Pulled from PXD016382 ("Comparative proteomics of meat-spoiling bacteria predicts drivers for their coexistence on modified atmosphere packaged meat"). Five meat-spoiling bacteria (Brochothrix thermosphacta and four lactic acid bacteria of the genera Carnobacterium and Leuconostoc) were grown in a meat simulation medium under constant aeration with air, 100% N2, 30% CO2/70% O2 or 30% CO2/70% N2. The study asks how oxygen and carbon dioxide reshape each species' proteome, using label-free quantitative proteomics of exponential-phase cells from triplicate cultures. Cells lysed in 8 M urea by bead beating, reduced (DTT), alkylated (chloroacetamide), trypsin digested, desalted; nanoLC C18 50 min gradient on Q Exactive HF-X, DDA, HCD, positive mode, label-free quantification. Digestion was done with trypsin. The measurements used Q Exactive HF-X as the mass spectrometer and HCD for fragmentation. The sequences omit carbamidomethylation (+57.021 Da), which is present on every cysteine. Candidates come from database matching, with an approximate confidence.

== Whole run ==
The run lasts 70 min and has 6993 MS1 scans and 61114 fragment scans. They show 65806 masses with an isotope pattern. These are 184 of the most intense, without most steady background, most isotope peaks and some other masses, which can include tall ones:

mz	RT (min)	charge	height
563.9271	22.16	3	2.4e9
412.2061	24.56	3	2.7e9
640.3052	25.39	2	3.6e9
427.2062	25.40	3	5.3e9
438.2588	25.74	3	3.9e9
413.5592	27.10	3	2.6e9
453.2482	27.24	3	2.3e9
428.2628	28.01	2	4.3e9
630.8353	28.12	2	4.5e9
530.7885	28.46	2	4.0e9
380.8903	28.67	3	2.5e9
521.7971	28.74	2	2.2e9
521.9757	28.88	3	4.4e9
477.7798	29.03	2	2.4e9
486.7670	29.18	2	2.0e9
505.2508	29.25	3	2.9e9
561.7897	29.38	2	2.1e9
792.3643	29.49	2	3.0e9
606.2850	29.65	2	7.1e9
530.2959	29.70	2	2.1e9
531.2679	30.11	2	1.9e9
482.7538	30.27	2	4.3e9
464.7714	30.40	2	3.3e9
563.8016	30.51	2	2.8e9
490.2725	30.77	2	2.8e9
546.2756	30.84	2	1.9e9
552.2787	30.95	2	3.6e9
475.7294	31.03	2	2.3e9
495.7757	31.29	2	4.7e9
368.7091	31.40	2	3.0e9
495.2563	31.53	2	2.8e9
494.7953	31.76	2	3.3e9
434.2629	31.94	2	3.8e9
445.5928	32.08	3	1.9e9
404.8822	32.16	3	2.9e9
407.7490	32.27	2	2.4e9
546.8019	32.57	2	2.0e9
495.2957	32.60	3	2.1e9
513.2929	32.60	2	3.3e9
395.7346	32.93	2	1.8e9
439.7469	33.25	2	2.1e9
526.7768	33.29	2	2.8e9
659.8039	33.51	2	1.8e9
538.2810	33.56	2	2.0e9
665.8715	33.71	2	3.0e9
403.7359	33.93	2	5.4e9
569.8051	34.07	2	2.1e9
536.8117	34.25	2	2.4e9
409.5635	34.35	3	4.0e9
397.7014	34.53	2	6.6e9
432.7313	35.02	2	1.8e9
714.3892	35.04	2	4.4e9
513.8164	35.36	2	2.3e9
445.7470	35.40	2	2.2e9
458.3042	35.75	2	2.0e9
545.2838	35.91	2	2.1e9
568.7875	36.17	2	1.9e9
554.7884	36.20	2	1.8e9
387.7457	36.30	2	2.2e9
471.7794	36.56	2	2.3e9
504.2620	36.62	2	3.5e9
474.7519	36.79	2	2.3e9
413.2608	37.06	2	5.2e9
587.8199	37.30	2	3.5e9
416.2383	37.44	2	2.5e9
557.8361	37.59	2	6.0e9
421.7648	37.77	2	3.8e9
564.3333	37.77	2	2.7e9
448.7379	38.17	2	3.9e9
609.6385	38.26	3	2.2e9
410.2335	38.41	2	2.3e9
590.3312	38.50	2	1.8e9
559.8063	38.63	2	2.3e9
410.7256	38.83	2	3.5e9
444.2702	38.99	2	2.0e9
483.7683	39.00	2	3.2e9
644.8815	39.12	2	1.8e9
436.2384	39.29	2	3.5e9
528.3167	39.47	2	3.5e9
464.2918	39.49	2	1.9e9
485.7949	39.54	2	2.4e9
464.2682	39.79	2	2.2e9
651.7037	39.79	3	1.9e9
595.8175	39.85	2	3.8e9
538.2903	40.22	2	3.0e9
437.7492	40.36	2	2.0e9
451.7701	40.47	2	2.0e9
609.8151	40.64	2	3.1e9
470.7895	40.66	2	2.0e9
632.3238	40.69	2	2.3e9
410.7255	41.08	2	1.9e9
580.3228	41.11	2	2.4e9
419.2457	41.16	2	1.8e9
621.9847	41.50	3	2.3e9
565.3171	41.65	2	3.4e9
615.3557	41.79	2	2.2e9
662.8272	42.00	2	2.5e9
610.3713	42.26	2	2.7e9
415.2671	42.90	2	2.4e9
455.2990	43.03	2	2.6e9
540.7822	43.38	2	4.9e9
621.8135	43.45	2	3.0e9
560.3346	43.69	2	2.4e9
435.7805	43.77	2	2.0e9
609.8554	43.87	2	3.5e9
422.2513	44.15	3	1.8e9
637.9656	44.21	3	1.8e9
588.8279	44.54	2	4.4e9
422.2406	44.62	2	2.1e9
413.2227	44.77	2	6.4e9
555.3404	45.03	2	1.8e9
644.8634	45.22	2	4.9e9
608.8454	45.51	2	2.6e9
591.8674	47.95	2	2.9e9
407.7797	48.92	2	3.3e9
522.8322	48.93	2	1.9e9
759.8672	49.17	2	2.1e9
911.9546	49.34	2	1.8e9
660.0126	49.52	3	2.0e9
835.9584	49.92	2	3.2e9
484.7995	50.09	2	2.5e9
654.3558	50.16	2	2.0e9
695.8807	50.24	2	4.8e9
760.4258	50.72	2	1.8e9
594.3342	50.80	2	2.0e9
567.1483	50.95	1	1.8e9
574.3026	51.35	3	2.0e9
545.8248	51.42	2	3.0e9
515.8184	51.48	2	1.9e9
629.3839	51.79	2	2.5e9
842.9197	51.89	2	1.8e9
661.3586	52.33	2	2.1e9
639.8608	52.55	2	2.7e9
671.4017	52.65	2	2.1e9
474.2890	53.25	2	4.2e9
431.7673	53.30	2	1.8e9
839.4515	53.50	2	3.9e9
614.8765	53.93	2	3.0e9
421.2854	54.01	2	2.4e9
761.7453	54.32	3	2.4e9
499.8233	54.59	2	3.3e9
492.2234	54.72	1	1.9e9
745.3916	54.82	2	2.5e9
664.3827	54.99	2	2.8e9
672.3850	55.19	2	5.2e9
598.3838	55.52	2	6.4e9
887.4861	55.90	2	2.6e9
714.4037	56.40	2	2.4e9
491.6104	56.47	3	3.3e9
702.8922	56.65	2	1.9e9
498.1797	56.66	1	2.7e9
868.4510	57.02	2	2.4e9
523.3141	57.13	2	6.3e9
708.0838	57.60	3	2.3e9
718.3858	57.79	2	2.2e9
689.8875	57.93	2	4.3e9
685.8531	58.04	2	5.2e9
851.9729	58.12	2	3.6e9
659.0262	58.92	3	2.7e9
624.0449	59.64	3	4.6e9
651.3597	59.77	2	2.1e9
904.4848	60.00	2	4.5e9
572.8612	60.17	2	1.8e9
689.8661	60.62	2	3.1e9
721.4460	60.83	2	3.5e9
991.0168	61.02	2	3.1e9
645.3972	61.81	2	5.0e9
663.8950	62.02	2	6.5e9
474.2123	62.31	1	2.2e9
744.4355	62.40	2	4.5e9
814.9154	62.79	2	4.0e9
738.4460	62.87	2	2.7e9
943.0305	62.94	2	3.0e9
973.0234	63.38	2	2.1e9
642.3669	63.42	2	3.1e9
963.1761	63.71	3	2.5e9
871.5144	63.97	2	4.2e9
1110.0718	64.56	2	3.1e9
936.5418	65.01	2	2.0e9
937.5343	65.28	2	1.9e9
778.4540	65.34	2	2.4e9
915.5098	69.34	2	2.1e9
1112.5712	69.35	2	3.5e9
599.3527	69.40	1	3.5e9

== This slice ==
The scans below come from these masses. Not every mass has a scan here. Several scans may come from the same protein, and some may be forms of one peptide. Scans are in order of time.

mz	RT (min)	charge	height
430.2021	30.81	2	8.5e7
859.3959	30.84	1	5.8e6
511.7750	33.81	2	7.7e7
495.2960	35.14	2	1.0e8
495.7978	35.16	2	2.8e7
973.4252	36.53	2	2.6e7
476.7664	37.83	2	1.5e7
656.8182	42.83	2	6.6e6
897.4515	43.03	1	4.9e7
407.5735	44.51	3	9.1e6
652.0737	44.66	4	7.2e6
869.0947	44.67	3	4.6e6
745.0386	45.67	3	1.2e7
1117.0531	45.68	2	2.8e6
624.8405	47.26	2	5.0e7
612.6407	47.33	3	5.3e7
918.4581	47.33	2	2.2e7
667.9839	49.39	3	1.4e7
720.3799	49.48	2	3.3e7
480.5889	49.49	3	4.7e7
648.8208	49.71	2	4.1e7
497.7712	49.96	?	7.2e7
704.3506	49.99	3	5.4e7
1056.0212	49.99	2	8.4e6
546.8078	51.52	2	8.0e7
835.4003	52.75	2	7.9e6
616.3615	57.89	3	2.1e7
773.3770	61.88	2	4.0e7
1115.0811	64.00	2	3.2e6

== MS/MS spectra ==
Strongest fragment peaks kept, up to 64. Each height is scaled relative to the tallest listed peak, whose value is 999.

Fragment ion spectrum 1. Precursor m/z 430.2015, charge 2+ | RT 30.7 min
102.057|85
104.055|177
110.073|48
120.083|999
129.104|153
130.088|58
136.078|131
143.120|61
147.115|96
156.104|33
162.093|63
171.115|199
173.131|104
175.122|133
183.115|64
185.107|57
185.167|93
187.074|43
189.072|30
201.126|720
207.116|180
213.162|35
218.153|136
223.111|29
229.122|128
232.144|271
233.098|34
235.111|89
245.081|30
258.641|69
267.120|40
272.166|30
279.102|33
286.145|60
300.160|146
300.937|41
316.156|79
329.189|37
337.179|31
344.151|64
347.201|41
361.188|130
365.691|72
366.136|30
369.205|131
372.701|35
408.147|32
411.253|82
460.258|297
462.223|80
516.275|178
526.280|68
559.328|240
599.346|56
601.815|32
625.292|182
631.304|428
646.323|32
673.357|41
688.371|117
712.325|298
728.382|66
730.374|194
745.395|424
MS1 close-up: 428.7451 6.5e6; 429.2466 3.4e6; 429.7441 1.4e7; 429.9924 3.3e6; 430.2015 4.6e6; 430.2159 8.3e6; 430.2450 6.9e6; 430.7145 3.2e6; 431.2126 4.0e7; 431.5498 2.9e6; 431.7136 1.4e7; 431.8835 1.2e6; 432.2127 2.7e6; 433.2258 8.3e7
Suggested sequence: FSYDEAK
How sure: 0.98
Could also be: none
From: Oligopeptidase F (pepF, A0A5F0MEF8)
Identified fragments:
120.083 immonium F
201.126 y2-NH3
712.325 y6
625.292 y5
207.116 a2
129.104 y1-H2O
218.153 y2
136.078 immonium Y
147.115 y1
235.111 b2
102.057 immonium E
462.223 y4
130.088 y1-NH3
347.201 y3
329.189 y3-H2O
408.147 internal YDE
366.136 internal SYD
Probable second peptide in the scan: LGEVVEGR, charge 2, m/z 429.74; its peaks: b2 171.115, y1 175.122, y2 232.144, b3 300.160, y3 361.188, y4 460.258, y5 559.328, y6 688.371, y7 745.395

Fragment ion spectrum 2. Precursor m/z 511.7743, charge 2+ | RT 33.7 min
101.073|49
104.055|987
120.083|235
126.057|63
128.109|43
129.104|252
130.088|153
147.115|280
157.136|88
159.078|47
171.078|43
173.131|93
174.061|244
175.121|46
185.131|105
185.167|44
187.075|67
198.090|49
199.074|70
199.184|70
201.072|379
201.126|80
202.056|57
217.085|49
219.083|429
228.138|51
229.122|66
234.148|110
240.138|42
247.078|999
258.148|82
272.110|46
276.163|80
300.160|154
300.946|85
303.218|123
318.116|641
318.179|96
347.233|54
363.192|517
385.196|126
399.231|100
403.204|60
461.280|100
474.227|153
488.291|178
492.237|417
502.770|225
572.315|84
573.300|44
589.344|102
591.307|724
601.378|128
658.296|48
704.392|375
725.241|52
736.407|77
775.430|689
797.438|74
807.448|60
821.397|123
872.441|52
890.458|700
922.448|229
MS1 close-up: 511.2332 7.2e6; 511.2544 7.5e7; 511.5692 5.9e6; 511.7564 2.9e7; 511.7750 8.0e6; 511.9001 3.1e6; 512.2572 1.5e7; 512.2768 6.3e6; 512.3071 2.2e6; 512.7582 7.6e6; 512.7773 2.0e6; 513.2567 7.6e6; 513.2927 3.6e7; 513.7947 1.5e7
Suggested sequence: QSAFQNLSK
How sure: 0.90
Could also be: none
From: Oligopeptidase F (pepF, A0A5F0MEF8)
Identified fragments:
147.115 y1
129.104 y1-H2O
120.083 immonium F
502.770 precursor-H2O^2
130.088 y1-NH3
234.148 y2
589.344 y5
461.280 y4
572.315 y5-NH3
736.407 y6
199.074 b2-NH3
807.448 y7
347.233 y3
198.090 b2-H2O
101.073 a1
658.296 b6-H2O
Probable second peptide in the scan: MDALVESEK, charge 2, m/z 511.26; its peaks: b2 247.078, b3 318.116, y3 363.192, y4 492.237, y5 591.307, y6 704.392, y7 775.430, y8 890.458

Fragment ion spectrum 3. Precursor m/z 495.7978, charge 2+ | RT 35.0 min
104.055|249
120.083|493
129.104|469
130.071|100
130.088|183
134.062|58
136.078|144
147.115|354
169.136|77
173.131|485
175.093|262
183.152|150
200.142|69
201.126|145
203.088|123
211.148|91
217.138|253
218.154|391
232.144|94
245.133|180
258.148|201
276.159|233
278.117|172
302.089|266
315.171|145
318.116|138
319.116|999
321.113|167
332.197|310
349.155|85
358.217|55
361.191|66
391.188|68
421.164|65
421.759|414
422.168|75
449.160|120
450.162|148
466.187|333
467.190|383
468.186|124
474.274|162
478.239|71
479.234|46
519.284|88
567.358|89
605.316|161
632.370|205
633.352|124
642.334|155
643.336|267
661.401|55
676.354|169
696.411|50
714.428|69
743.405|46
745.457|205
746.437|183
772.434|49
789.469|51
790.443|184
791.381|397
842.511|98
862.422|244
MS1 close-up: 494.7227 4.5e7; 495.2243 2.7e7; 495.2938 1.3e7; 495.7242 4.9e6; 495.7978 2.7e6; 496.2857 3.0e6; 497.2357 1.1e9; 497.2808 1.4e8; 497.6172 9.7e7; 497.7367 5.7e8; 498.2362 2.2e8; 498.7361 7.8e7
Suggested sequence: FPIIKDEK via the M+1 peak
How sure: 0.99
Could also be: none
From: Oligopeptidase F (pepF, A0A5F0MEF8)
Identified fragments:
120.083 immonium F
129.104 y1-H2O
421.759 y7^2
147.115 y1
217.138 a2
276.159 y2
745.457 y6
632.370 y5
258.148 y2-H2O
130.088 y1-NH3
245.133 b2
842.511 y7
567.358 internal PIIKD
519.284 y4
714.428 b6
391.188 y3
358.217 b3
696.411 b6-H2O

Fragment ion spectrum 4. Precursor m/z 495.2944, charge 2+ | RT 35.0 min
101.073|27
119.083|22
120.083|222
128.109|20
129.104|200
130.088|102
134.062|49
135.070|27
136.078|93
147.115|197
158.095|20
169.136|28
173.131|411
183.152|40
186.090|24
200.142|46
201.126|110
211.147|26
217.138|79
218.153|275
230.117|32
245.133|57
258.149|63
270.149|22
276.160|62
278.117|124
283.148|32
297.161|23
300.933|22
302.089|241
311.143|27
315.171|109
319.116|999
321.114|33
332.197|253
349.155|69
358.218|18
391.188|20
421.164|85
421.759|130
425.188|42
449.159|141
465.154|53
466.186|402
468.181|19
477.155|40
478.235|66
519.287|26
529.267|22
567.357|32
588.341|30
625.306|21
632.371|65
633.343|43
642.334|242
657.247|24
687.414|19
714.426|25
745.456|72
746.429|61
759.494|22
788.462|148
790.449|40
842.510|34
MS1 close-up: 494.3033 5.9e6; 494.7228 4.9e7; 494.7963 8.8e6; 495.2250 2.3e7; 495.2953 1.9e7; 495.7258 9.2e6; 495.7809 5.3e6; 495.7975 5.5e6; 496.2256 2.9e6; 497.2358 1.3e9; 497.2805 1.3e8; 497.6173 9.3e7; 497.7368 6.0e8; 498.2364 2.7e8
Suggested sequence: FPIIKDEK
How sure: 0.99
Could also be: none
From: Oligopeptidase F (pepF, A0A5F0MEF8)
Identified fragments:
120.083 immonium F
129.104 y1-H2O
147.115 y1
421.759 y7^2
130.088 y1-NH3
217.138 a2
745.456 y6
632.371 y5
258.149 y2-H2O
276.160 y2
245.133 b2
842.510 y7
519.287 y4
714.426 b6
391.188 y3
358.218 b3

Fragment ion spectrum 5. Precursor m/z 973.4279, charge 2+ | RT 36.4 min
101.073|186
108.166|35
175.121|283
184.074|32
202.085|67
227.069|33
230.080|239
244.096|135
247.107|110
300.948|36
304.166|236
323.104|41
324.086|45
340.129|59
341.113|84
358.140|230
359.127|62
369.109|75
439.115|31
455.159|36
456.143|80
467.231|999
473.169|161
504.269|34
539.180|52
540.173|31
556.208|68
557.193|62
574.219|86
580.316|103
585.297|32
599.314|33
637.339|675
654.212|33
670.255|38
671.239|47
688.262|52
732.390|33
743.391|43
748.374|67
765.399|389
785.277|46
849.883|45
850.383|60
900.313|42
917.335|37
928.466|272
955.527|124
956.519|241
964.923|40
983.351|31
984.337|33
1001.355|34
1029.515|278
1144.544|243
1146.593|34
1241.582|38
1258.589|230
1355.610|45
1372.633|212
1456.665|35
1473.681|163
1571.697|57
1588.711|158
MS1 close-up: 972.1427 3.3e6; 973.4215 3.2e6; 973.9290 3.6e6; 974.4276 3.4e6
Suggested sequence: NDQDTNNDTYQGIYER
How sure: 0.99
Could also be: none
From: Oligopeptidase F (pepF, A0A5F0MEF8)
Identified fragments:
467.231 y3
637.339 y5
765.399 y6
175.121 y1
1029.515 y8
928.466 y7
1144.544 y9
230.080 b2
304.166 y2
358.140 b3
1258.589 y10
1372.633 y11
101.073 immonium Q
1473.681 y12
473.169 b4
1588.711 y13
244.096 internal DQ
580.316 y4
574.219 b5
341.113 b3-NH3
456.143 b4-NH3
556.208 b5-H2O
202.085 a2
748.374 y6-NH3
557.193 b5-NH3
359.127 internal DQD
850.383 y14-NH3^2
340.129 b3-H2O
1571.697 y13-NH3
688.262 b6
671.239 b6-NH3
785.277 b7-NH3
849.883 y14-H2O^2
1355.610 y11-NH3
900.313 b8-NH3
670.255 b6-H2O
917.335 b8
455.159 b4-H2O
1456.665 y12-NH3
1001.355 b9-NH3

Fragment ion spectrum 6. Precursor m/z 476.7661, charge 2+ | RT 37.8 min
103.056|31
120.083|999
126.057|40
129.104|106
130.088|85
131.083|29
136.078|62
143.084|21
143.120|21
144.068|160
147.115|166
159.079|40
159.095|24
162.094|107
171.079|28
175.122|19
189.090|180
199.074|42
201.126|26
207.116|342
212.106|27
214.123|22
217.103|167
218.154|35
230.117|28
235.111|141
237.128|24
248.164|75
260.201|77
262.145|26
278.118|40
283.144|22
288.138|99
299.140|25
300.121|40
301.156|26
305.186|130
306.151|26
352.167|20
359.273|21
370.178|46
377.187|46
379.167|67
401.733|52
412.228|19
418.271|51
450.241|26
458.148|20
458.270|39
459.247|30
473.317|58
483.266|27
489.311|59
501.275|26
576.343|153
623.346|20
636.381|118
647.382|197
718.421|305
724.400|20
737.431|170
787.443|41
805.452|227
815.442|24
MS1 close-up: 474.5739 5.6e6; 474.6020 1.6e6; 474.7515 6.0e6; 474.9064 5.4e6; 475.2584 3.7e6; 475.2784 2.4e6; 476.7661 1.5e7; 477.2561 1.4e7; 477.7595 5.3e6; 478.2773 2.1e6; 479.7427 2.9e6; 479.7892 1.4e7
Suggested sequence: FSAASALSAK
How sure: 0.99
Could also be: none
From: Oligopeptidase F (pepF, A0A5F0MEF8)
Identified fragments:
120.083 immonium F
207.116 a2
718.421 y8
805.452 y9
647.382 y7
217.103 b2-H2O
147.115 y1
576.343 y6
235.111 b2
305.186 y3
129.104 y1-H2O
288.138 b3-H2O
130.088 y1-NH3
489.311 y5
418.271 y4
377.187 b4
787.443 y9-H2O
159.079 internal SA
218.154 y2
131.083 internal SA-CO
230.117 internal SAA
212.106 internal SAA-H2O
306.151 b3
301.156 internal AASA
201.126 y2-NH3
143.084 internal AA

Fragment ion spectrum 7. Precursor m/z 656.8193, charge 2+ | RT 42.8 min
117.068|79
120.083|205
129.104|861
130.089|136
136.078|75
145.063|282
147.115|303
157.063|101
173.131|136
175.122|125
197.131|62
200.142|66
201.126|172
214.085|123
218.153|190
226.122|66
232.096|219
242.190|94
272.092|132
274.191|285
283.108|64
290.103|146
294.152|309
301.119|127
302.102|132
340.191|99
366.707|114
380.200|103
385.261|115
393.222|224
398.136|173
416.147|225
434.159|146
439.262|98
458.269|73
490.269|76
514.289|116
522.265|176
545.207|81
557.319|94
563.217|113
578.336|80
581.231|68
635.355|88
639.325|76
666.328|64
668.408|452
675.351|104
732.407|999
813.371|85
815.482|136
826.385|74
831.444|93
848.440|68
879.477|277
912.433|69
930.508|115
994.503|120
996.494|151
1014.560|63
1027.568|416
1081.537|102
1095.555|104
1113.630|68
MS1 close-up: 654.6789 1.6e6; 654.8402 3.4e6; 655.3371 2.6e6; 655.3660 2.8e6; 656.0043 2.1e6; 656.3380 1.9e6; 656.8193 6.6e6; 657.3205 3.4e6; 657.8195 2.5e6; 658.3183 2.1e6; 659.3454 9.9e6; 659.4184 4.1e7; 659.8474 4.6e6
Suggested sequence: SGSSDFPIEVM(ox)K
How sure: 0.99
Could also be: none
From: Oligopeptidase F (pepF, A0A5F0MEF8)
Identified fragments:
732.407 y6
129.104 y1-H2O
668.408 y6-CH4SO
294.152 y2
147.115 y1
145.063 b2
879.477 y7
416.147 b5-H2O
393.222 y3
232.096 b3
120.083 immonium F
522.265 y4
434.159 b5
290.103 internal SSD
130.089 y1-NH3
815.482 y7-CH4SO
272.092 internal SSD-H2O
301.119 b4-H2O
214.085 b3-H2O
994.503 y8
930.508 y8-CH4SO
366.707 y6^2
563.217 b6-H2O
1081.537 y9
340.191 internal PIE
439.262 internal PIEV
635.355 y5
117.068 a2
458.269 y4-CH4SO
581.231 b6

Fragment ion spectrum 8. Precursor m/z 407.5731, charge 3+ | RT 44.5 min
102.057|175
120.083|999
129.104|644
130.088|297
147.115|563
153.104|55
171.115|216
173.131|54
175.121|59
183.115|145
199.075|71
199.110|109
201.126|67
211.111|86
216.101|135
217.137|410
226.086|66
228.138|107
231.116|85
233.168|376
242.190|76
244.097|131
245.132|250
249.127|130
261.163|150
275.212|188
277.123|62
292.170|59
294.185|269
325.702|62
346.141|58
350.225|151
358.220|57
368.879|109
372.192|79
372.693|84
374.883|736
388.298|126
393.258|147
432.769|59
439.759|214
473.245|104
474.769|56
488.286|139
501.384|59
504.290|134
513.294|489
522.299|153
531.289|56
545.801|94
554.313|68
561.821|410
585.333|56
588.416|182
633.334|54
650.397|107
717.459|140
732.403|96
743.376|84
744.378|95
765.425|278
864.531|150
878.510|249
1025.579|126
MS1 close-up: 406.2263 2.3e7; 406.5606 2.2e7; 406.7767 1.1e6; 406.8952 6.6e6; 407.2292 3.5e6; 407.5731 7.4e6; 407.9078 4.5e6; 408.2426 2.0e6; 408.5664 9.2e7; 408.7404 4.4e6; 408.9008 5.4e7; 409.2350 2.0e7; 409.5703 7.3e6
Suggested sequence: LNEFESLIKK
How sure: 0.99
Could also be: none
From: Oligopeptidase F (pepF, A0A5F0MEF8)
Identified fragments:
120.083 immonium F
129.104 y1-H2O
147.115 y1
130.088 y1-NH3
275.212 y2
588.416 y5
102.057 immonium E
350.225 y6-H2O^2
864.531 y7
717.459 y6
488.286 y8-H2O^2
388.298 y3
228.138 b2
545.801 y9-NH3^2
211.111 b2-NH3
554.313 y9^2
432.769 y7^2
501.384 y4
Probable second peptide in the scan: TPFLDKEVFK, charge 3, m/z 408.57; its peaks: b2 199.110, y2 294.185, y3 393.258, y4 522.299, y5 650.397, y6 765.425, y7 878.510, y8 1025.579

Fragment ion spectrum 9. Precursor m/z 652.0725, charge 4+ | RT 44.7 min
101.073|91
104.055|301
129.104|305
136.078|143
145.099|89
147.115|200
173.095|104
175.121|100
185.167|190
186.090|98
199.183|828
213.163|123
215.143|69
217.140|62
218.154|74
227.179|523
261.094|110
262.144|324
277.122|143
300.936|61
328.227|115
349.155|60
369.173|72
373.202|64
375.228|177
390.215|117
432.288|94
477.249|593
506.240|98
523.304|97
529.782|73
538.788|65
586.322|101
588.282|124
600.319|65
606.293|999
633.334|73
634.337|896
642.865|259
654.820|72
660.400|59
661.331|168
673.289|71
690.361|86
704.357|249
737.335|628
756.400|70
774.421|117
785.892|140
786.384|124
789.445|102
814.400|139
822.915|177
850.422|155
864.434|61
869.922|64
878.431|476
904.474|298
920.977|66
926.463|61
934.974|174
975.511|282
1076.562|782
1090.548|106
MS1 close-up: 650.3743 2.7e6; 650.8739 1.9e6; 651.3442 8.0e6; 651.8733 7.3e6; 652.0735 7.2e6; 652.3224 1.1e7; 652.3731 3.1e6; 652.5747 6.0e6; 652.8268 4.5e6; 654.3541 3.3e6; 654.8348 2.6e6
Suggested sequence: DEKGENIQLSHGVYGQLMESTNR
How sure: 0.99
Could also be: none
From: Oligopeptidase F (pepF, A0A5F0MEF8)
Identified fragments:
606.293 y5
737.335 y6
477.249 y4
878.431 b16^2
104.055 immonium M
704.357 b13^2
934.974 b17^2
850.422 y7
136.078 immonium Y
785.892 b14^2
814.400 b15^2
588.282 y5-H2O
390.215 y3
175.121 y1
101.073 immonium Q
654.820 b12^2
369.173 y6^2
673.289 b6
869.922 b16-NH3^2
926.463 b17-NH3^2
349.155 internal YGQ
Probable second peptide in the scan: LLTADEEVTLAK, charge 2, m/z 651.87; its peaks: y1 147.115, y2 218.154, b2 227.179, b3 328.227, y4 432.288, y6 660.400, y7 789.445, y8 904.474, y9 975.511, y10 1076.562

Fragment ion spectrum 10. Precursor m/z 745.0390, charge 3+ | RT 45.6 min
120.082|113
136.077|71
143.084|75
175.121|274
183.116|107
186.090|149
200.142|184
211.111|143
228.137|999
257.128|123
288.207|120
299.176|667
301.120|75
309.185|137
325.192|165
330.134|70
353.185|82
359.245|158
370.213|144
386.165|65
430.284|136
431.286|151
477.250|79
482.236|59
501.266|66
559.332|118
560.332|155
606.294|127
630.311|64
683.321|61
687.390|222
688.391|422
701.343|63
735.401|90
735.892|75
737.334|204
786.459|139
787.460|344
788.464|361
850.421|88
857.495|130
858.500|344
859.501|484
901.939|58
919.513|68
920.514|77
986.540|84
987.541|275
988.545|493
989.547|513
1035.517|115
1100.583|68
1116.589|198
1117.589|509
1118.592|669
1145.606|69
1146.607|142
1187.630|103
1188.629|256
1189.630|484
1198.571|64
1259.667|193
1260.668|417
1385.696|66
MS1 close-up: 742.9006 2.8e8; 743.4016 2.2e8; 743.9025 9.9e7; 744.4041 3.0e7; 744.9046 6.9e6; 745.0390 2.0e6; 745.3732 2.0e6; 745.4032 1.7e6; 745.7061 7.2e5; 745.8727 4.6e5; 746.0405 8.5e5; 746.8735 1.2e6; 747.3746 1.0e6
Against scan 9, the neutral mass is about 372.17 Da lighter. Recurring here: scan 9's y1, y4, y5, y6 and y7. Moved by the same mass: that scan's b6 to 301.120 (b3 here).
Suggested sequence: GENIQLSHGVYGQLMESTNR
How sure: 0.90
Could also be: none
From: Oligopeptidase F (pepF, A0A5F0MEF8)
Identified fragments:
175.121 y1
737.334 y6
606.294 y5
850.421 y7
477.250 y4
301.120 b3
136.077 immonium Y
1198.571 y10
901.939 y16-NH3^2

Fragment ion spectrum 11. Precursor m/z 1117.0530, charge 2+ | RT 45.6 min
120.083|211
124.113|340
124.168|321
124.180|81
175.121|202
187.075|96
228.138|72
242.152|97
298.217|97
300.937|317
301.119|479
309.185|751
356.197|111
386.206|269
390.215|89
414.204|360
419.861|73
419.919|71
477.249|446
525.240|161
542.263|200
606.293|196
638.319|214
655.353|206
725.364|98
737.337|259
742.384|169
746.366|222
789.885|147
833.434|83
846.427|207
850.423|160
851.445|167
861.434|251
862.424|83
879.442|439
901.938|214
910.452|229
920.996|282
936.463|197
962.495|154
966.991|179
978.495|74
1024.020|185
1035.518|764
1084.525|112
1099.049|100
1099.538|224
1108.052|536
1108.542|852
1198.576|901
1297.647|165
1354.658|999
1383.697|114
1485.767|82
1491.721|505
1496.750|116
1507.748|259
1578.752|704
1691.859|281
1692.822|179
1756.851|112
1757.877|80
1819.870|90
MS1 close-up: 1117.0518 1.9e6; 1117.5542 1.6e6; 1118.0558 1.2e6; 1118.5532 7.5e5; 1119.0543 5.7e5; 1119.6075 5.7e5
The same neutral mass as scan 10, in a different charge state and at about the same time. The peaks in common include that scan's b3, y1, y4, y5, y6, y7 and y10.
Suggested sequence: GENIQLSHGVYGQLMESTNR
How sure: 0.99
Could also be: none
From: Oligopeptidase F (pepF, A0A5F0MEF8)
Identified fragments:
1354.658 y12
1198.576 y10
1108.542 precursor-NH3^2
1578.752 y14
1108.052 precursor-H2O^2
1491.721 y13
301.119 b3
477.249 y4
879.442 b8
414.204 b4
1691.859 y15
386.206 a4
737.337 y6
861.434 b8-H2O
910.452 y16^2
746.366 y13^2
901.938 y16-NH3^2
638.319 b6-NH3
846.427 y15^2
655.353 b6
175.121 y1
542.263 b5
936.463 b9
606.293 y5
1024.020 y18^2
966.991 y17^2
742.384 b7
851.445 a8
1297.647 y11
525.240 b5-NH3
850.423 y7
789.885 y14^2
1496.750 b14
1383.697 b13
1756.851 b16
356.197 internal NIQ
725.364 b7-NH3
242.152 internal IQ
187.075 b2
390.215 y3
862.424 b8-NH3
978.495 y8
228.138 internal NI

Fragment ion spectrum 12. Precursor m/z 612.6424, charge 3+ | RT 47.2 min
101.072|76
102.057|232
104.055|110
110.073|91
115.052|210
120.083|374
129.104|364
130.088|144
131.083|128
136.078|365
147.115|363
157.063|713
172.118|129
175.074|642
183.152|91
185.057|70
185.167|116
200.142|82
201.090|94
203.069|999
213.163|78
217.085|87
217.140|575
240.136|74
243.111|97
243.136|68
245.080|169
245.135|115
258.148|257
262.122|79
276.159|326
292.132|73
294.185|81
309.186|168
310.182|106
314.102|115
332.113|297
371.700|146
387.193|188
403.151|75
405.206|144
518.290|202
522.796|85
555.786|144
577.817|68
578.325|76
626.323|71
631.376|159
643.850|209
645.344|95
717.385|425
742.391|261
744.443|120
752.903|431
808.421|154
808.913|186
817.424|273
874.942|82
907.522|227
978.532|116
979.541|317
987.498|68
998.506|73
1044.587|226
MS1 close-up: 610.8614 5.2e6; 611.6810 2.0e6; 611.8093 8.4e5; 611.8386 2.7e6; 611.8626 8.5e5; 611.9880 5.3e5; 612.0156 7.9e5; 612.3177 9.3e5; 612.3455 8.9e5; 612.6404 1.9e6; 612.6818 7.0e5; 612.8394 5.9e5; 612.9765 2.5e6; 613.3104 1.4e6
Suggested sequence: SDEAFNQHYLLLEEK
How sure: 0.99
Could also be: none
From: Oligopeptidase F (pepF, A0A5F0MEF8)
Identified fragments:
203.069 b2
175.074 a2
752.903 y12^2
717.385 y11^2
120.083 immonium F
136.078 immonium Y
129.104 y1-H2O
147.115 y1
276.159 y2
332.113 b3
817.424 y13^2
258.148 y2-H2O
102.057 immonium E
907.522 y7
1044.587 y8
643.850 y10^2
518.290 y4
387.193 y3-H2O
808.913 y13-NH3^2
245.080 internal DE
631.376 y5
808.421 y13-H2O^2
130.088 y1-NH3
405.206 y3
314.102 b3-H2O
243.111 internal NQ
201.090 internal EA
110.073 immonium H
217.085 internal DE-CO
522.796 y8^2
874.942 y14^2
262.122 internal FN
101.072 immonium Q
403.151 b4
185.057 b2-H2O
577.817 y9-H2O^2
243.136 internal LE

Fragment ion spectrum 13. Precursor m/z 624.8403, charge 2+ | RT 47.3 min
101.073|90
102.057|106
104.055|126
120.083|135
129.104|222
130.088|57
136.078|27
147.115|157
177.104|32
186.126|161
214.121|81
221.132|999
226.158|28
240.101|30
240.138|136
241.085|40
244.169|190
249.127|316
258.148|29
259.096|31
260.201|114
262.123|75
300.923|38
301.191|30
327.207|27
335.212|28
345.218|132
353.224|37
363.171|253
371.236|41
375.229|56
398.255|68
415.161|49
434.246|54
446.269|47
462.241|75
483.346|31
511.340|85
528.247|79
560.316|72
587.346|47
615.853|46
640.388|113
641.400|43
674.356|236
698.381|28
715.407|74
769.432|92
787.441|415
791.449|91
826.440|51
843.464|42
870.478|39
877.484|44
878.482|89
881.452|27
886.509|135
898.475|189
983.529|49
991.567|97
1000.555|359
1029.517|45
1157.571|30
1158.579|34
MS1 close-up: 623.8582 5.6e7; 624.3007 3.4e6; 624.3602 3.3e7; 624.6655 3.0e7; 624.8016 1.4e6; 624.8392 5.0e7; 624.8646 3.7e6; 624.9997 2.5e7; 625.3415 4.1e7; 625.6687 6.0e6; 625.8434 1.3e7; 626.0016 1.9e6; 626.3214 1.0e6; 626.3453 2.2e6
Suggested sequence: TFNVLNNADIK
How sure: 0.99
Could also be: none
From: Oligopeptidase F (pepF, A0A5F0MEF8)
Identified fragments:
221.132 a2
787.441 y7
1000.555 y9
249.127 b2
363.171 b3
674.356 y6
129.104 y1-H2O
186.126 internal NV-CO
147.115 y1
886.509 y8
120.083 immonium F
260.201 y2
769.432 y7-H2O
214.121 internal NV
462.241 b4
262.123 internal FN
560.316 y5
130.088 y1-NH3
375.229 y3
434.246 a4
983.529 y9-NH3
415.161 internal NNAD
446.269 y4
327.207 internal NVL

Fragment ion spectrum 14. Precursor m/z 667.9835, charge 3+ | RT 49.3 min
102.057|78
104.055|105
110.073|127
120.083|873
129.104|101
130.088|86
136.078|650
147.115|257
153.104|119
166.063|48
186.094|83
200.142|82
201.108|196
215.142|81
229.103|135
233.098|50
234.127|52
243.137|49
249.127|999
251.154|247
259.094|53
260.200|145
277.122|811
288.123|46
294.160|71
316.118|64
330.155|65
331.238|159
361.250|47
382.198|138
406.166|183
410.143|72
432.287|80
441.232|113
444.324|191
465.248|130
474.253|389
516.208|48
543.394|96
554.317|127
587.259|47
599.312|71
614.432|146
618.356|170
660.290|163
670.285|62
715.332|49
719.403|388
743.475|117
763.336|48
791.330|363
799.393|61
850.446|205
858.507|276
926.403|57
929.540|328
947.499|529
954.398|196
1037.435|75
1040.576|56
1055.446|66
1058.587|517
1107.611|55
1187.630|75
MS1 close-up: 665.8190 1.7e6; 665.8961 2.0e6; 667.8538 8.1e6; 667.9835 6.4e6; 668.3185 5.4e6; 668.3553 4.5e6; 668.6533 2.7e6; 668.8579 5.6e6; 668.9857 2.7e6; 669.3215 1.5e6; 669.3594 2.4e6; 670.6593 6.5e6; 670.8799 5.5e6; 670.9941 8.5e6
Suggested sequence: LHMYDMYTPMTGEATIK
How sure: 0.99
Could also be: none
From: Oligopeptidase F (pepF, A0A5F0MEF8)
Identified fragments:
136.078 immonium Y
947.499 y9
474.253 y9^2
719.403 y7
791.330 b6
147.115 y1
251.154 b2
850.446 y8
954.398 b7
618.356 y6
660.290 b5
260.200 y2
382.198 b3
465.248 y9-H2O^2
110.073 immonium H
104.055 immonium M
129.104 y1-H2O
130.088 y1-NH3
432.287 y4
102.057 immonium E
1037.435 b8-H2O
410.143 internal MYD
1055.446 b8
330.155 internal TPM
926.403 a7
763.336 a6
361.250 y3
587.259 internal PMTGEA
288.123 internal TGE
Probable second peptide in the scan: FEEADEAVLAIK, charge 2, m/z 667.86; its peaks: b2 277.122, y3 331.238, b3 406.166, y4 444.324, y5 543.394, y6 614.432, y7 743.475, y8 858.507, y9 929.540, y10 1058.587, y11 1187.630

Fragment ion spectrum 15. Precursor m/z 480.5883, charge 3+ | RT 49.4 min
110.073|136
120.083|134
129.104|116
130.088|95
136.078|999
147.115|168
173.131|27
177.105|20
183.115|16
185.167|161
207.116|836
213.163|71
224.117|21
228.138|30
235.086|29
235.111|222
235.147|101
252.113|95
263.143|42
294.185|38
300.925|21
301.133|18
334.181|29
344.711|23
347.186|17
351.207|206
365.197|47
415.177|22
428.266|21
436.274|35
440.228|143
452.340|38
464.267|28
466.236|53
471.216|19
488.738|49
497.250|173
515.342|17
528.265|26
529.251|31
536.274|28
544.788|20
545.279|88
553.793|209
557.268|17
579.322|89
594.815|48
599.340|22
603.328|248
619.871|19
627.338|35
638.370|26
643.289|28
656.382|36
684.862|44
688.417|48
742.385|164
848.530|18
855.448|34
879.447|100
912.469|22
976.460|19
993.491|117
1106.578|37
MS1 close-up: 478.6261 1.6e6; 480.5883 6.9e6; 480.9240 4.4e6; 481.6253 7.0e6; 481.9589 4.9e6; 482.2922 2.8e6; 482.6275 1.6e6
Suggested sequence: AYVLNHYLDGFK
How sure: 0.99
Could also be: none
From: Oligopeptidase F (pepF, A0A5F0MEF8)
Identified fragments:
136.078 immonium Y
207.116 a2
603.328 y10^2
235.111 b2
553.793 y9^2
351.207 y3
497.250 y8^2
147.115 y1
742.385 y6
185.167 internal VL-CO
440.228 y7^2
110.073 immonium H
120.083 immonium F
993.491 y8
129.104 y1-H2O
235.147 internal YV-CO
879.447 y7
130.088 y1-NH3
252.113 internal NH
579.322 y5
545.279 b9^2
213.163 internal VL
466.236 y4
488.738 y8-NH3^2
594.815 y10-NH3^2
365.197 internal LNH
684.862 y11^2
263.143 internal YV
294.185 y2
1106.578 y9
529.251 internal HYLD
228.138 internal LN
334.181 b3
464.267 internal VLNH
536.274 b9-H2O^2
528.265 internal LNHY
415.177 internal NHY
224.117 internal NH-CO
544.788 y9-H2O^2
976.460 y8-NH3
301.133 internal HY

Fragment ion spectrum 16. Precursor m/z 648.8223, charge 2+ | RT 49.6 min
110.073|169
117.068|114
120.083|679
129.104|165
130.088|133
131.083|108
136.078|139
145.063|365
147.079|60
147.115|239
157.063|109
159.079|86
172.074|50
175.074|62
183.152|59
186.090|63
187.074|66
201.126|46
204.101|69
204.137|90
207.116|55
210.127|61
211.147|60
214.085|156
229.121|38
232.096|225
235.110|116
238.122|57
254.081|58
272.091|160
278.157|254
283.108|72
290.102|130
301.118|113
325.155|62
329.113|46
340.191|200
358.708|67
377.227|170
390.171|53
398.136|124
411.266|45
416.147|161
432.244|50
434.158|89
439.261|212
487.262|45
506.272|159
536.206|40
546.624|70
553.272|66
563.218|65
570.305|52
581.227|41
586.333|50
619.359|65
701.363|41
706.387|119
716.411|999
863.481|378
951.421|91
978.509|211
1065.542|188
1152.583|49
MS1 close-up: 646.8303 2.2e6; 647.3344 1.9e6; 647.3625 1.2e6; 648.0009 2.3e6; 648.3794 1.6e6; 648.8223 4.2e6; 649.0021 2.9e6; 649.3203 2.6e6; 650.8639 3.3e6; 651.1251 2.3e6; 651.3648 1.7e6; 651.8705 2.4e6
Compared with scan 7, the neutral mass is about 15.99 Da lighter. The peaks in common include that scan's b2, b3, b5, b6 and y1. Moved by the same mass: scan 7's y2 to 278.157, y3 to 377.227, y4 to 506.272, y5 to 619.359, y6 to 716.411.
Suggested sequence: SGSSDFPIEVMK
How sure: 0.99
Could also be: none
From: Oligopeptidase F (pepF, A0A5F0MEF8)
Identified fragments:
716.411 y6
120.083 immonium F
863.481 y7
145.063 b2
278.157 y2
147.115 y1
232.096 b3
439.261 internal PIEV
978.509 y8
340.191 internal PIE
1065.542 y9
377.227 y3
129.104 y1-H2O
416.147 b5-H2O
272.091 internal SSD-H2O
506.272 y4
214.085 b3-H2O
130.088 y1-NH3
290.102 internal SSD
117.068 a2
301.118 b4-H2O
157.063 internal SS-H2O
434.158 b5
204.101 a3
358.708 y6^2
619.359 y5
563.218 b6-H2O
175.074 internal SS
147.079 internal SS-CO
211.147 internal PI
183.152 internal PI-CO
570.305 internal PIEVM
432.244 y7^2
1152.583 y10
201.126 internal EV-CO
487.262 internal FPIE
581.227 b6
229.121 internal EV

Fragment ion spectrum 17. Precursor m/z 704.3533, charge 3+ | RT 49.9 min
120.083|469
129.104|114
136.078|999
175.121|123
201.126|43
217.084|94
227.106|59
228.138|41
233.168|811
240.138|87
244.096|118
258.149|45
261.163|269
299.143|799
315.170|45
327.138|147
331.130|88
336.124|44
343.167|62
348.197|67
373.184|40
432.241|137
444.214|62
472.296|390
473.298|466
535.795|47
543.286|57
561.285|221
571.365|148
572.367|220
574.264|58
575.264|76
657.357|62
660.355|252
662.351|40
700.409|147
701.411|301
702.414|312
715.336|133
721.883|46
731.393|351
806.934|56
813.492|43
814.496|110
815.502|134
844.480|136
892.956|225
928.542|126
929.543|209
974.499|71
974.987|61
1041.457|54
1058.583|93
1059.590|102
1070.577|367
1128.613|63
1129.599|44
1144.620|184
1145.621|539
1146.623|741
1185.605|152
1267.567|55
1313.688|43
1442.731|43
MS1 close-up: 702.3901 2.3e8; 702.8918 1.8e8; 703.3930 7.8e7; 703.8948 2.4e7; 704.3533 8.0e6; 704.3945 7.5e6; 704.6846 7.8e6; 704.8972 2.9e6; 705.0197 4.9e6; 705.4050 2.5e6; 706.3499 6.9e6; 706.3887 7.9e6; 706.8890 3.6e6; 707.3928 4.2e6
Suggested sequence: YYGDAVEKDPEIAVEWAR
How sure: 0.99
Could also be: none
From: Oligopeptidase F (pepF, A0A5F0MEF8)
Identified fragments:
136.078 immonium Y
299.143 a2
1070.577 y9
731.393 y6
660.355 y5
892.956 y16^2
561.285 y4
1185.605 y10
327.138 b2
432.241 y3
844.480 y7
175.121 y1
244.096 internal GDA
657.357 y11^2
343.167 internal GDAV
806.934 y14^2
1267.567 b11
1041.457 b9
535.795 y9^2
721.883 y12^2
336.124 internal YGD

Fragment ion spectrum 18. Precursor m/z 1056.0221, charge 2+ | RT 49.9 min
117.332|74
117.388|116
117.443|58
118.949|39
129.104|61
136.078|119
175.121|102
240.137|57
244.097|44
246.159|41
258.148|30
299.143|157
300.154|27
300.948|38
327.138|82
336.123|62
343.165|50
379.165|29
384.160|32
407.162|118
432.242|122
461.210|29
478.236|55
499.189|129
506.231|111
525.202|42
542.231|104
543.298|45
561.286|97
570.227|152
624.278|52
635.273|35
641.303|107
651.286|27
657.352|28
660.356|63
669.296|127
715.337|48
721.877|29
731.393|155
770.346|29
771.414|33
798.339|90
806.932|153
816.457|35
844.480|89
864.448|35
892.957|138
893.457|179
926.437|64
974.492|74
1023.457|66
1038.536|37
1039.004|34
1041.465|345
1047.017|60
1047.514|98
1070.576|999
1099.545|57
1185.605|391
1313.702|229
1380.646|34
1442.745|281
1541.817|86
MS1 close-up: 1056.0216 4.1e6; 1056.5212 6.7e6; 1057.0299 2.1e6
Same neutral mass as scan 17, in a different charge state and at about the same time. Shared peaks include scan 17's y6, y7, y9, y10, y11^2, y12^2, y14^2 and y16^2.
Suggested sequence: YYGDAVEKDPEIAVEWAR
How sure: 0.99
Could also be: none
From: Oligopeptidase F (pepF, A0A5F0MEF8)
Identified fragments:
1070.576 y9
1185.605 y10
1041.465 b9
1442.745 y12
1313.702 y11
893.457 y16^2 iso1
299.143 a2
731.393 y6
806.932 y14^2
570.227 b5
892.957 y16^2
499.189 b4
669.296 b6
432.242 y3
136.078 immonium Y
407.162 internal YGDA
641.303 a6
542.231 a5
175.121 y1
1047.514 precursor-NH3^2
561.286 y4
798.339 b7
844.480 y7
1541.817 y13
327.138 b2
974.492 y17^2
1023.457 b9-H2O
926.437 b8
660.356 y5
336.123 internal YGD
1047.017 precursor-H2O^2
240.137 internal EK-H2O
343.165 internal GDAV
244.097 internal GDA
246.159 y2
864.448 y15^2
1380.646 b12
771.414 y13^2
384.160 b3
258.148 internal EK
770.346 a7
721.877 y12^2
657.352 y11^2
651.286 b6-H2O

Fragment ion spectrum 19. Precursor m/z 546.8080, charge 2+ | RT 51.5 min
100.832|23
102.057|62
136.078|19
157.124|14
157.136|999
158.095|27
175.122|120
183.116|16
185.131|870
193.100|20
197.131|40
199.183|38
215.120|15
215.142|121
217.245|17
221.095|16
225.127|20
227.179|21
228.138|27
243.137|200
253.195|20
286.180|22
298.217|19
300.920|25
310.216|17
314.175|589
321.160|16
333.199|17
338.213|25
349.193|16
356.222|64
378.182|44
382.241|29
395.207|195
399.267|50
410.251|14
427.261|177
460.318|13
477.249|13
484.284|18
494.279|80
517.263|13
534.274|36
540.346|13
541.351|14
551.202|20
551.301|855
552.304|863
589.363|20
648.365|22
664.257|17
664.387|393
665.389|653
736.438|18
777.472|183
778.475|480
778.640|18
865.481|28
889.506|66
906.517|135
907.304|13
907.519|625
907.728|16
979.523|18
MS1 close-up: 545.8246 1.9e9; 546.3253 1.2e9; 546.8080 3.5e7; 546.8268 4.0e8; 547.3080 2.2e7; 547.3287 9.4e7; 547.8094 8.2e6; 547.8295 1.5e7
Against scan 8, this peptide measures about 128.10 Da lighter. Shared peaks include scan 8's b2. Moved by the same mass: scan 8's y5 to 460.318 (y4 here), y6 to 589.363 (y5 here), y7 to 736.438 (y6 here).
Suggested sequence: LNEFESLIK
How sure: 0.90
Could also be: none
From: Oligopeptidase F (pepF, A0A5F0MEF8)
Identified fragments:
102.057 immonium E
865.481 y7
228.138 b2
286.180 y5-H2O^2
589.363 y5
979.523 y8
736.438 y6
460.318 y4
Probable second peptide in the scan: ALELIGVGYR, charge 2, m/z 545.82; its peaks: y1 175.122, b2 185.131, b3 314.175, y3 395.207, b4 427.261, y4 494.279, b5 540.346, y5 551.301, y6 664.387, y7 777.472, y8 906.517

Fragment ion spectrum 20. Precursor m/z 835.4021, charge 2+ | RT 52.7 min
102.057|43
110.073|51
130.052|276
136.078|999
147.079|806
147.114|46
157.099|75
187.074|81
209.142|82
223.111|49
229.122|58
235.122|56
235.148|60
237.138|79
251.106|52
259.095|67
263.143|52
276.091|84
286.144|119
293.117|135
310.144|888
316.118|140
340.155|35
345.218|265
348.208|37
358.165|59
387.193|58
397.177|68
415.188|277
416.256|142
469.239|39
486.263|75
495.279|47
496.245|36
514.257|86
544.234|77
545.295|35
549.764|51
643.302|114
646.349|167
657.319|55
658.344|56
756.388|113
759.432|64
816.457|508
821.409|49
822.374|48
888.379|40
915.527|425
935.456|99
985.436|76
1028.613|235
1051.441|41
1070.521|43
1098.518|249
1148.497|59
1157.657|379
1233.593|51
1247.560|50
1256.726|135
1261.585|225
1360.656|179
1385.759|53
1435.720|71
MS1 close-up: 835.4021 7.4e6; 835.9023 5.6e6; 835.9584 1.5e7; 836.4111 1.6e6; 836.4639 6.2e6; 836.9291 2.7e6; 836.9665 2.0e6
Suggested sequence: IPHFYYNYYVYQ
How sure: 0.99
Could also be: none
From: Oligopeptidase F (pepF, A0A5F0MEF8)
Identified fragments:
136.078 immonium Y
310.144 y2
147.079 y1
130.052 y1-NH3
1098.518 b8
1261.585 b9
1360.656 b10
293.117 y2-NH3
935.456 b7
235.148 internal YV-CO
658.344 b5
235.122 internal PH
263.143 internal YV
1233.593 a9
549.764 b8^2
110.073 immonium H
821.409 b6
822.374 internal PHFYYN
495.279 b4
1070.521 a8
348.208 b3

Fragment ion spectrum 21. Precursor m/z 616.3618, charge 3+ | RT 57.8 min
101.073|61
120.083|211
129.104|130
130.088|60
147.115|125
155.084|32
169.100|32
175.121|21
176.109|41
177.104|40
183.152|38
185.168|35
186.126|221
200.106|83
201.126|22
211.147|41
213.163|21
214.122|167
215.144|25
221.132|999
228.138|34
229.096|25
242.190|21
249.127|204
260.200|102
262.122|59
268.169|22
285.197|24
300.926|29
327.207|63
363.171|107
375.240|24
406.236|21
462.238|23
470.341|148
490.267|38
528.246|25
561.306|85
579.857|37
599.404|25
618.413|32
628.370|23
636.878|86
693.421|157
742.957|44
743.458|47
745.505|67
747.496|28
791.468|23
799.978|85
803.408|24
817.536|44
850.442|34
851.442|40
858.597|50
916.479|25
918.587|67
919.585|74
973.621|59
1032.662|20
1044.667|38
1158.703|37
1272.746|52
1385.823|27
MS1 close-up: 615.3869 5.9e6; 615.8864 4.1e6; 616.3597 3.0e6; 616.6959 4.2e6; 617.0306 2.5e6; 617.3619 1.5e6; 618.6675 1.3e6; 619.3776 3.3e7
Compared with scan 13, the neutral mass is about 598.40 Da heavier. Shared peaks include that scan's b2, b3, b4, y1 and y2. Shifted by that mass: scan 13's y3 to 973.621 (y8 here), y4 to 1044.667 (y9 here), y5 to 1158.703 (y10 here), y6 to 1272.746 (y11 here), y7 to 1385.823 (y12 here).
Suggested sequence: TFNVLNNADIKFPIIK
How sure: 0.99
Could also be: none
From: Oligopeptidase F (pepF, A0A5F0MEF8)
Identified fragments:
221.132 a2
186.126 internal NV-CO
120.083 immonium F
249.127 b2
214.122 internal NV
693.421 y12^2
470.341 y4
129.104 y1-H2O
147.115 y1
363.171 b3
260.200 y2
636.878 y11^2
799.978 y14^2
745.505 y6
327.207 internal NVL
130.088 y1-NH3
262.122 internal FN
973.621 y8
1272.746 y11
858.597 y7
743.458 y13^2 iso1
742.957 y13^2
211.147 internal PI
1044.667 y9
183.152 internal PI-CO
1158.703 y10
579.857 y10^2
185.168 internal VL-CO
228.138 internal LN
1385.823 y12
229.096 internal NN
803.408 b7
462.238 b4
791.468 y14-NH3^2
628.370 y11-NH3^2
242.190 y2-H2O
213.163 internal VL

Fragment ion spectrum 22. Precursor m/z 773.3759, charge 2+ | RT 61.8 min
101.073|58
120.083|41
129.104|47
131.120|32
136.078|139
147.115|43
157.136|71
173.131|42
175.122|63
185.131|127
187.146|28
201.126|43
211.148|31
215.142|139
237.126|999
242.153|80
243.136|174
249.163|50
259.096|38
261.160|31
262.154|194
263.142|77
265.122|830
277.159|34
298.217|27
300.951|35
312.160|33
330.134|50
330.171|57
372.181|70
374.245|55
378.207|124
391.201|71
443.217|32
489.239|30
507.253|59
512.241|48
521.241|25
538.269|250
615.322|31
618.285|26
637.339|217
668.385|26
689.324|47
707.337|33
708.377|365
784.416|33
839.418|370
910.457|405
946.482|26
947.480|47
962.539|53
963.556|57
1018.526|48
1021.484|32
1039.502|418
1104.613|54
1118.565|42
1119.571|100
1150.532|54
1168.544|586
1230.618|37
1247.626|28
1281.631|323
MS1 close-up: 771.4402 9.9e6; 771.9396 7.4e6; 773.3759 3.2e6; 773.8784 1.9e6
Suggested sequence: TYIEEAMAVFESR
How sure: 0.99
Could also be: none
From: Oligopeptidase F (pepF, A0A5F0MEF8)
Identified fragments:
237.126 a2
265.122 b2
1168.544 y10
1039.502 y9
910.457 y8
839.418 y7
708.377 y6
1281.631 y11
538.269 y4
637.339 y5
262.154 y2
243.136 internal IE
215.142 internal IE-CO
136.078 immonium Y
378.207 b3
391.201 y3
372.181 internal IEE
175.122 y1
507.253 b4
1150.532 y10-H2O
249.163 internal YI-CO
330.134 internal EEA
689.324 b6-H2O
120.083 immonium F
259.096 internal EE
277.159 internal YI
707.337 b6
1021.484 y9-H2O
443.217 internal IEEA
489.239 b4-H2O
618.285 b5-H2O
521.241 y4-NH3
Probable second peptide in the scan: LALQTAYDFFNLK, charge 2, m/z 772.42; its peaks: y1 147.115, b2 185.131, b3 298.217, y3 374.245, y5 668.385, y7 946.482, y9 1118.565

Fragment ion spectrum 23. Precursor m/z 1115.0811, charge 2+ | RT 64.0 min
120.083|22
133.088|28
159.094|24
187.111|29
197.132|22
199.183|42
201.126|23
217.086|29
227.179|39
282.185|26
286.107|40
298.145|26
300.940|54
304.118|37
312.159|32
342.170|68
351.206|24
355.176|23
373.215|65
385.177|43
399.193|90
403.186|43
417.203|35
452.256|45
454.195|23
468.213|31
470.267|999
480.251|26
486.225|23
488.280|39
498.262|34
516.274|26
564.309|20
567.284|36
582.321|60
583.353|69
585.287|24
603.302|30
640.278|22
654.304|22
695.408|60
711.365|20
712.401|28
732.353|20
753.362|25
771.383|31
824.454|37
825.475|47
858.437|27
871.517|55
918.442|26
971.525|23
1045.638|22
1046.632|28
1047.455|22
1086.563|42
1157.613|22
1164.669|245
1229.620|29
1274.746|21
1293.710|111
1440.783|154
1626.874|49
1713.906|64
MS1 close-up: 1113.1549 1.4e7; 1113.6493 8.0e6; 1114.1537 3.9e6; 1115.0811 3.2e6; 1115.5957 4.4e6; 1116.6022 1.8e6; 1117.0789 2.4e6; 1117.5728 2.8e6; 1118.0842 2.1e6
Suggested sequence: VSESLSWFEPEILEIPPEK
How sure: 0.99
Could also be: none
From: Oligopeptidase F (pepF, A0A5F0MEF8)
Identified fragments:
470.267 y4
1164.669 y10
1440.783 y12
1293.710 y11
583.353 y5
373.215 y3
1713.906 y14
582.321 internal PEILE
695.408 internal PEILEI
1626.874 y13
825.475 y7
452.256 y4-H2O
403.186 b4
385.177 b4-H2O
199.183 internal IL-CO
286.107 internal SES-H2O
227.179 internal IL
488.280 a5
304.118 internal SES
417.203 internal SESL
498.262 b5-H2O
771.383 b7-H2O
603.302 b6
187.111 b2
217.086 internal SE
712.401 y6
298.145 b3-H2O
516.274 b5
918.442 b8-H2O
159.094 immonium W
201.126 internal SL
120.083 immonium F

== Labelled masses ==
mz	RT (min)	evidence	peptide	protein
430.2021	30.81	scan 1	FSYDEAK	pepF
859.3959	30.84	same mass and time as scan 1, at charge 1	FSYDEAK	pepF
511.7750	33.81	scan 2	QSAFQNLSK	pepF
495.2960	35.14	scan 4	FPIIKDEK	pepF
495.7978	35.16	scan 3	FPIIKDEK via the M+1 peak	pepF
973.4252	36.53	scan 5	NDQDTNNDTYQGIYER	pepF
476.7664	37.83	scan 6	FSAASALSAK	pepF
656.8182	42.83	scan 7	SGSSDFPIEVM(ox)K	pepF
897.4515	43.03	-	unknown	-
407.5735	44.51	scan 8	LNEFESLIKK	pepF
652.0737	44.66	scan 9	DEKGENIQLSHGVYGQLMESTNR	pepF
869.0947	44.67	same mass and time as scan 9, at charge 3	DEKGENIQLSHGVYGQLMESTNR	pepF
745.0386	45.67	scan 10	GENIQLSHGVYGQLMESTNR	pepF
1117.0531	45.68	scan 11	GENIQLSHGVYGQLMESTNR	pepF
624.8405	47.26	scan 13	TFNVLNNADIK	pepF
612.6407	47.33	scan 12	SDEAFNQHYLLLEEK	pepF
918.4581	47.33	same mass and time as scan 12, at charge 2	SDEAFNQHYLLLEEK	pepF
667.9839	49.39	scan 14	LHMYDMYTPMTGEATIK	pepF
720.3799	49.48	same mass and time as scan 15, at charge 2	AYVLNHYLDGFK	pepF
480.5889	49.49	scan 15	AYVLNHYLDGFK	pepF
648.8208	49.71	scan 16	SGSSDFPIEVMK	pepF
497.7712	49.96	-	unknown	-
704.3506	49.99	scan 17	YYGDAVEKDPEIAVEWAR	pepF
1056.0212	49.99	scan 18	YYGDAVEKDPEIAVEWAR	pepF
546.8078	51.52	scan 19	LNEFESLIK	pepF
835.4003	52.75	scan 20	IPHFYYNYYVYQ	pepF
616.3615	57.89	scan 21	TFNVLNNADIKFPIIK	pepF
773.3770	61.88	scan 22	TYIEEAMAVFESR	pepF
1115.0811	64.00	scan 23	VSESLSWFEPEILEIPPEK	pepF

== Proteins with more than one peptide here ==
- Scans 1, 2, 3, 4, 5, 6, 7, 8, 9, 10, 11, 12, 13, 14, 15, 16, 17, 18, 19, 20, 21, 22 and 23: 19 peptides of Oligopeptidase F (pepF, A0A5F0MEF8). These scans cover residues 27-41, 84-99, 107-125, 175-213, 217-225, 302-325, 445-456, 498-527, 532-541, 559-570 and 580-602 of its 602 residues.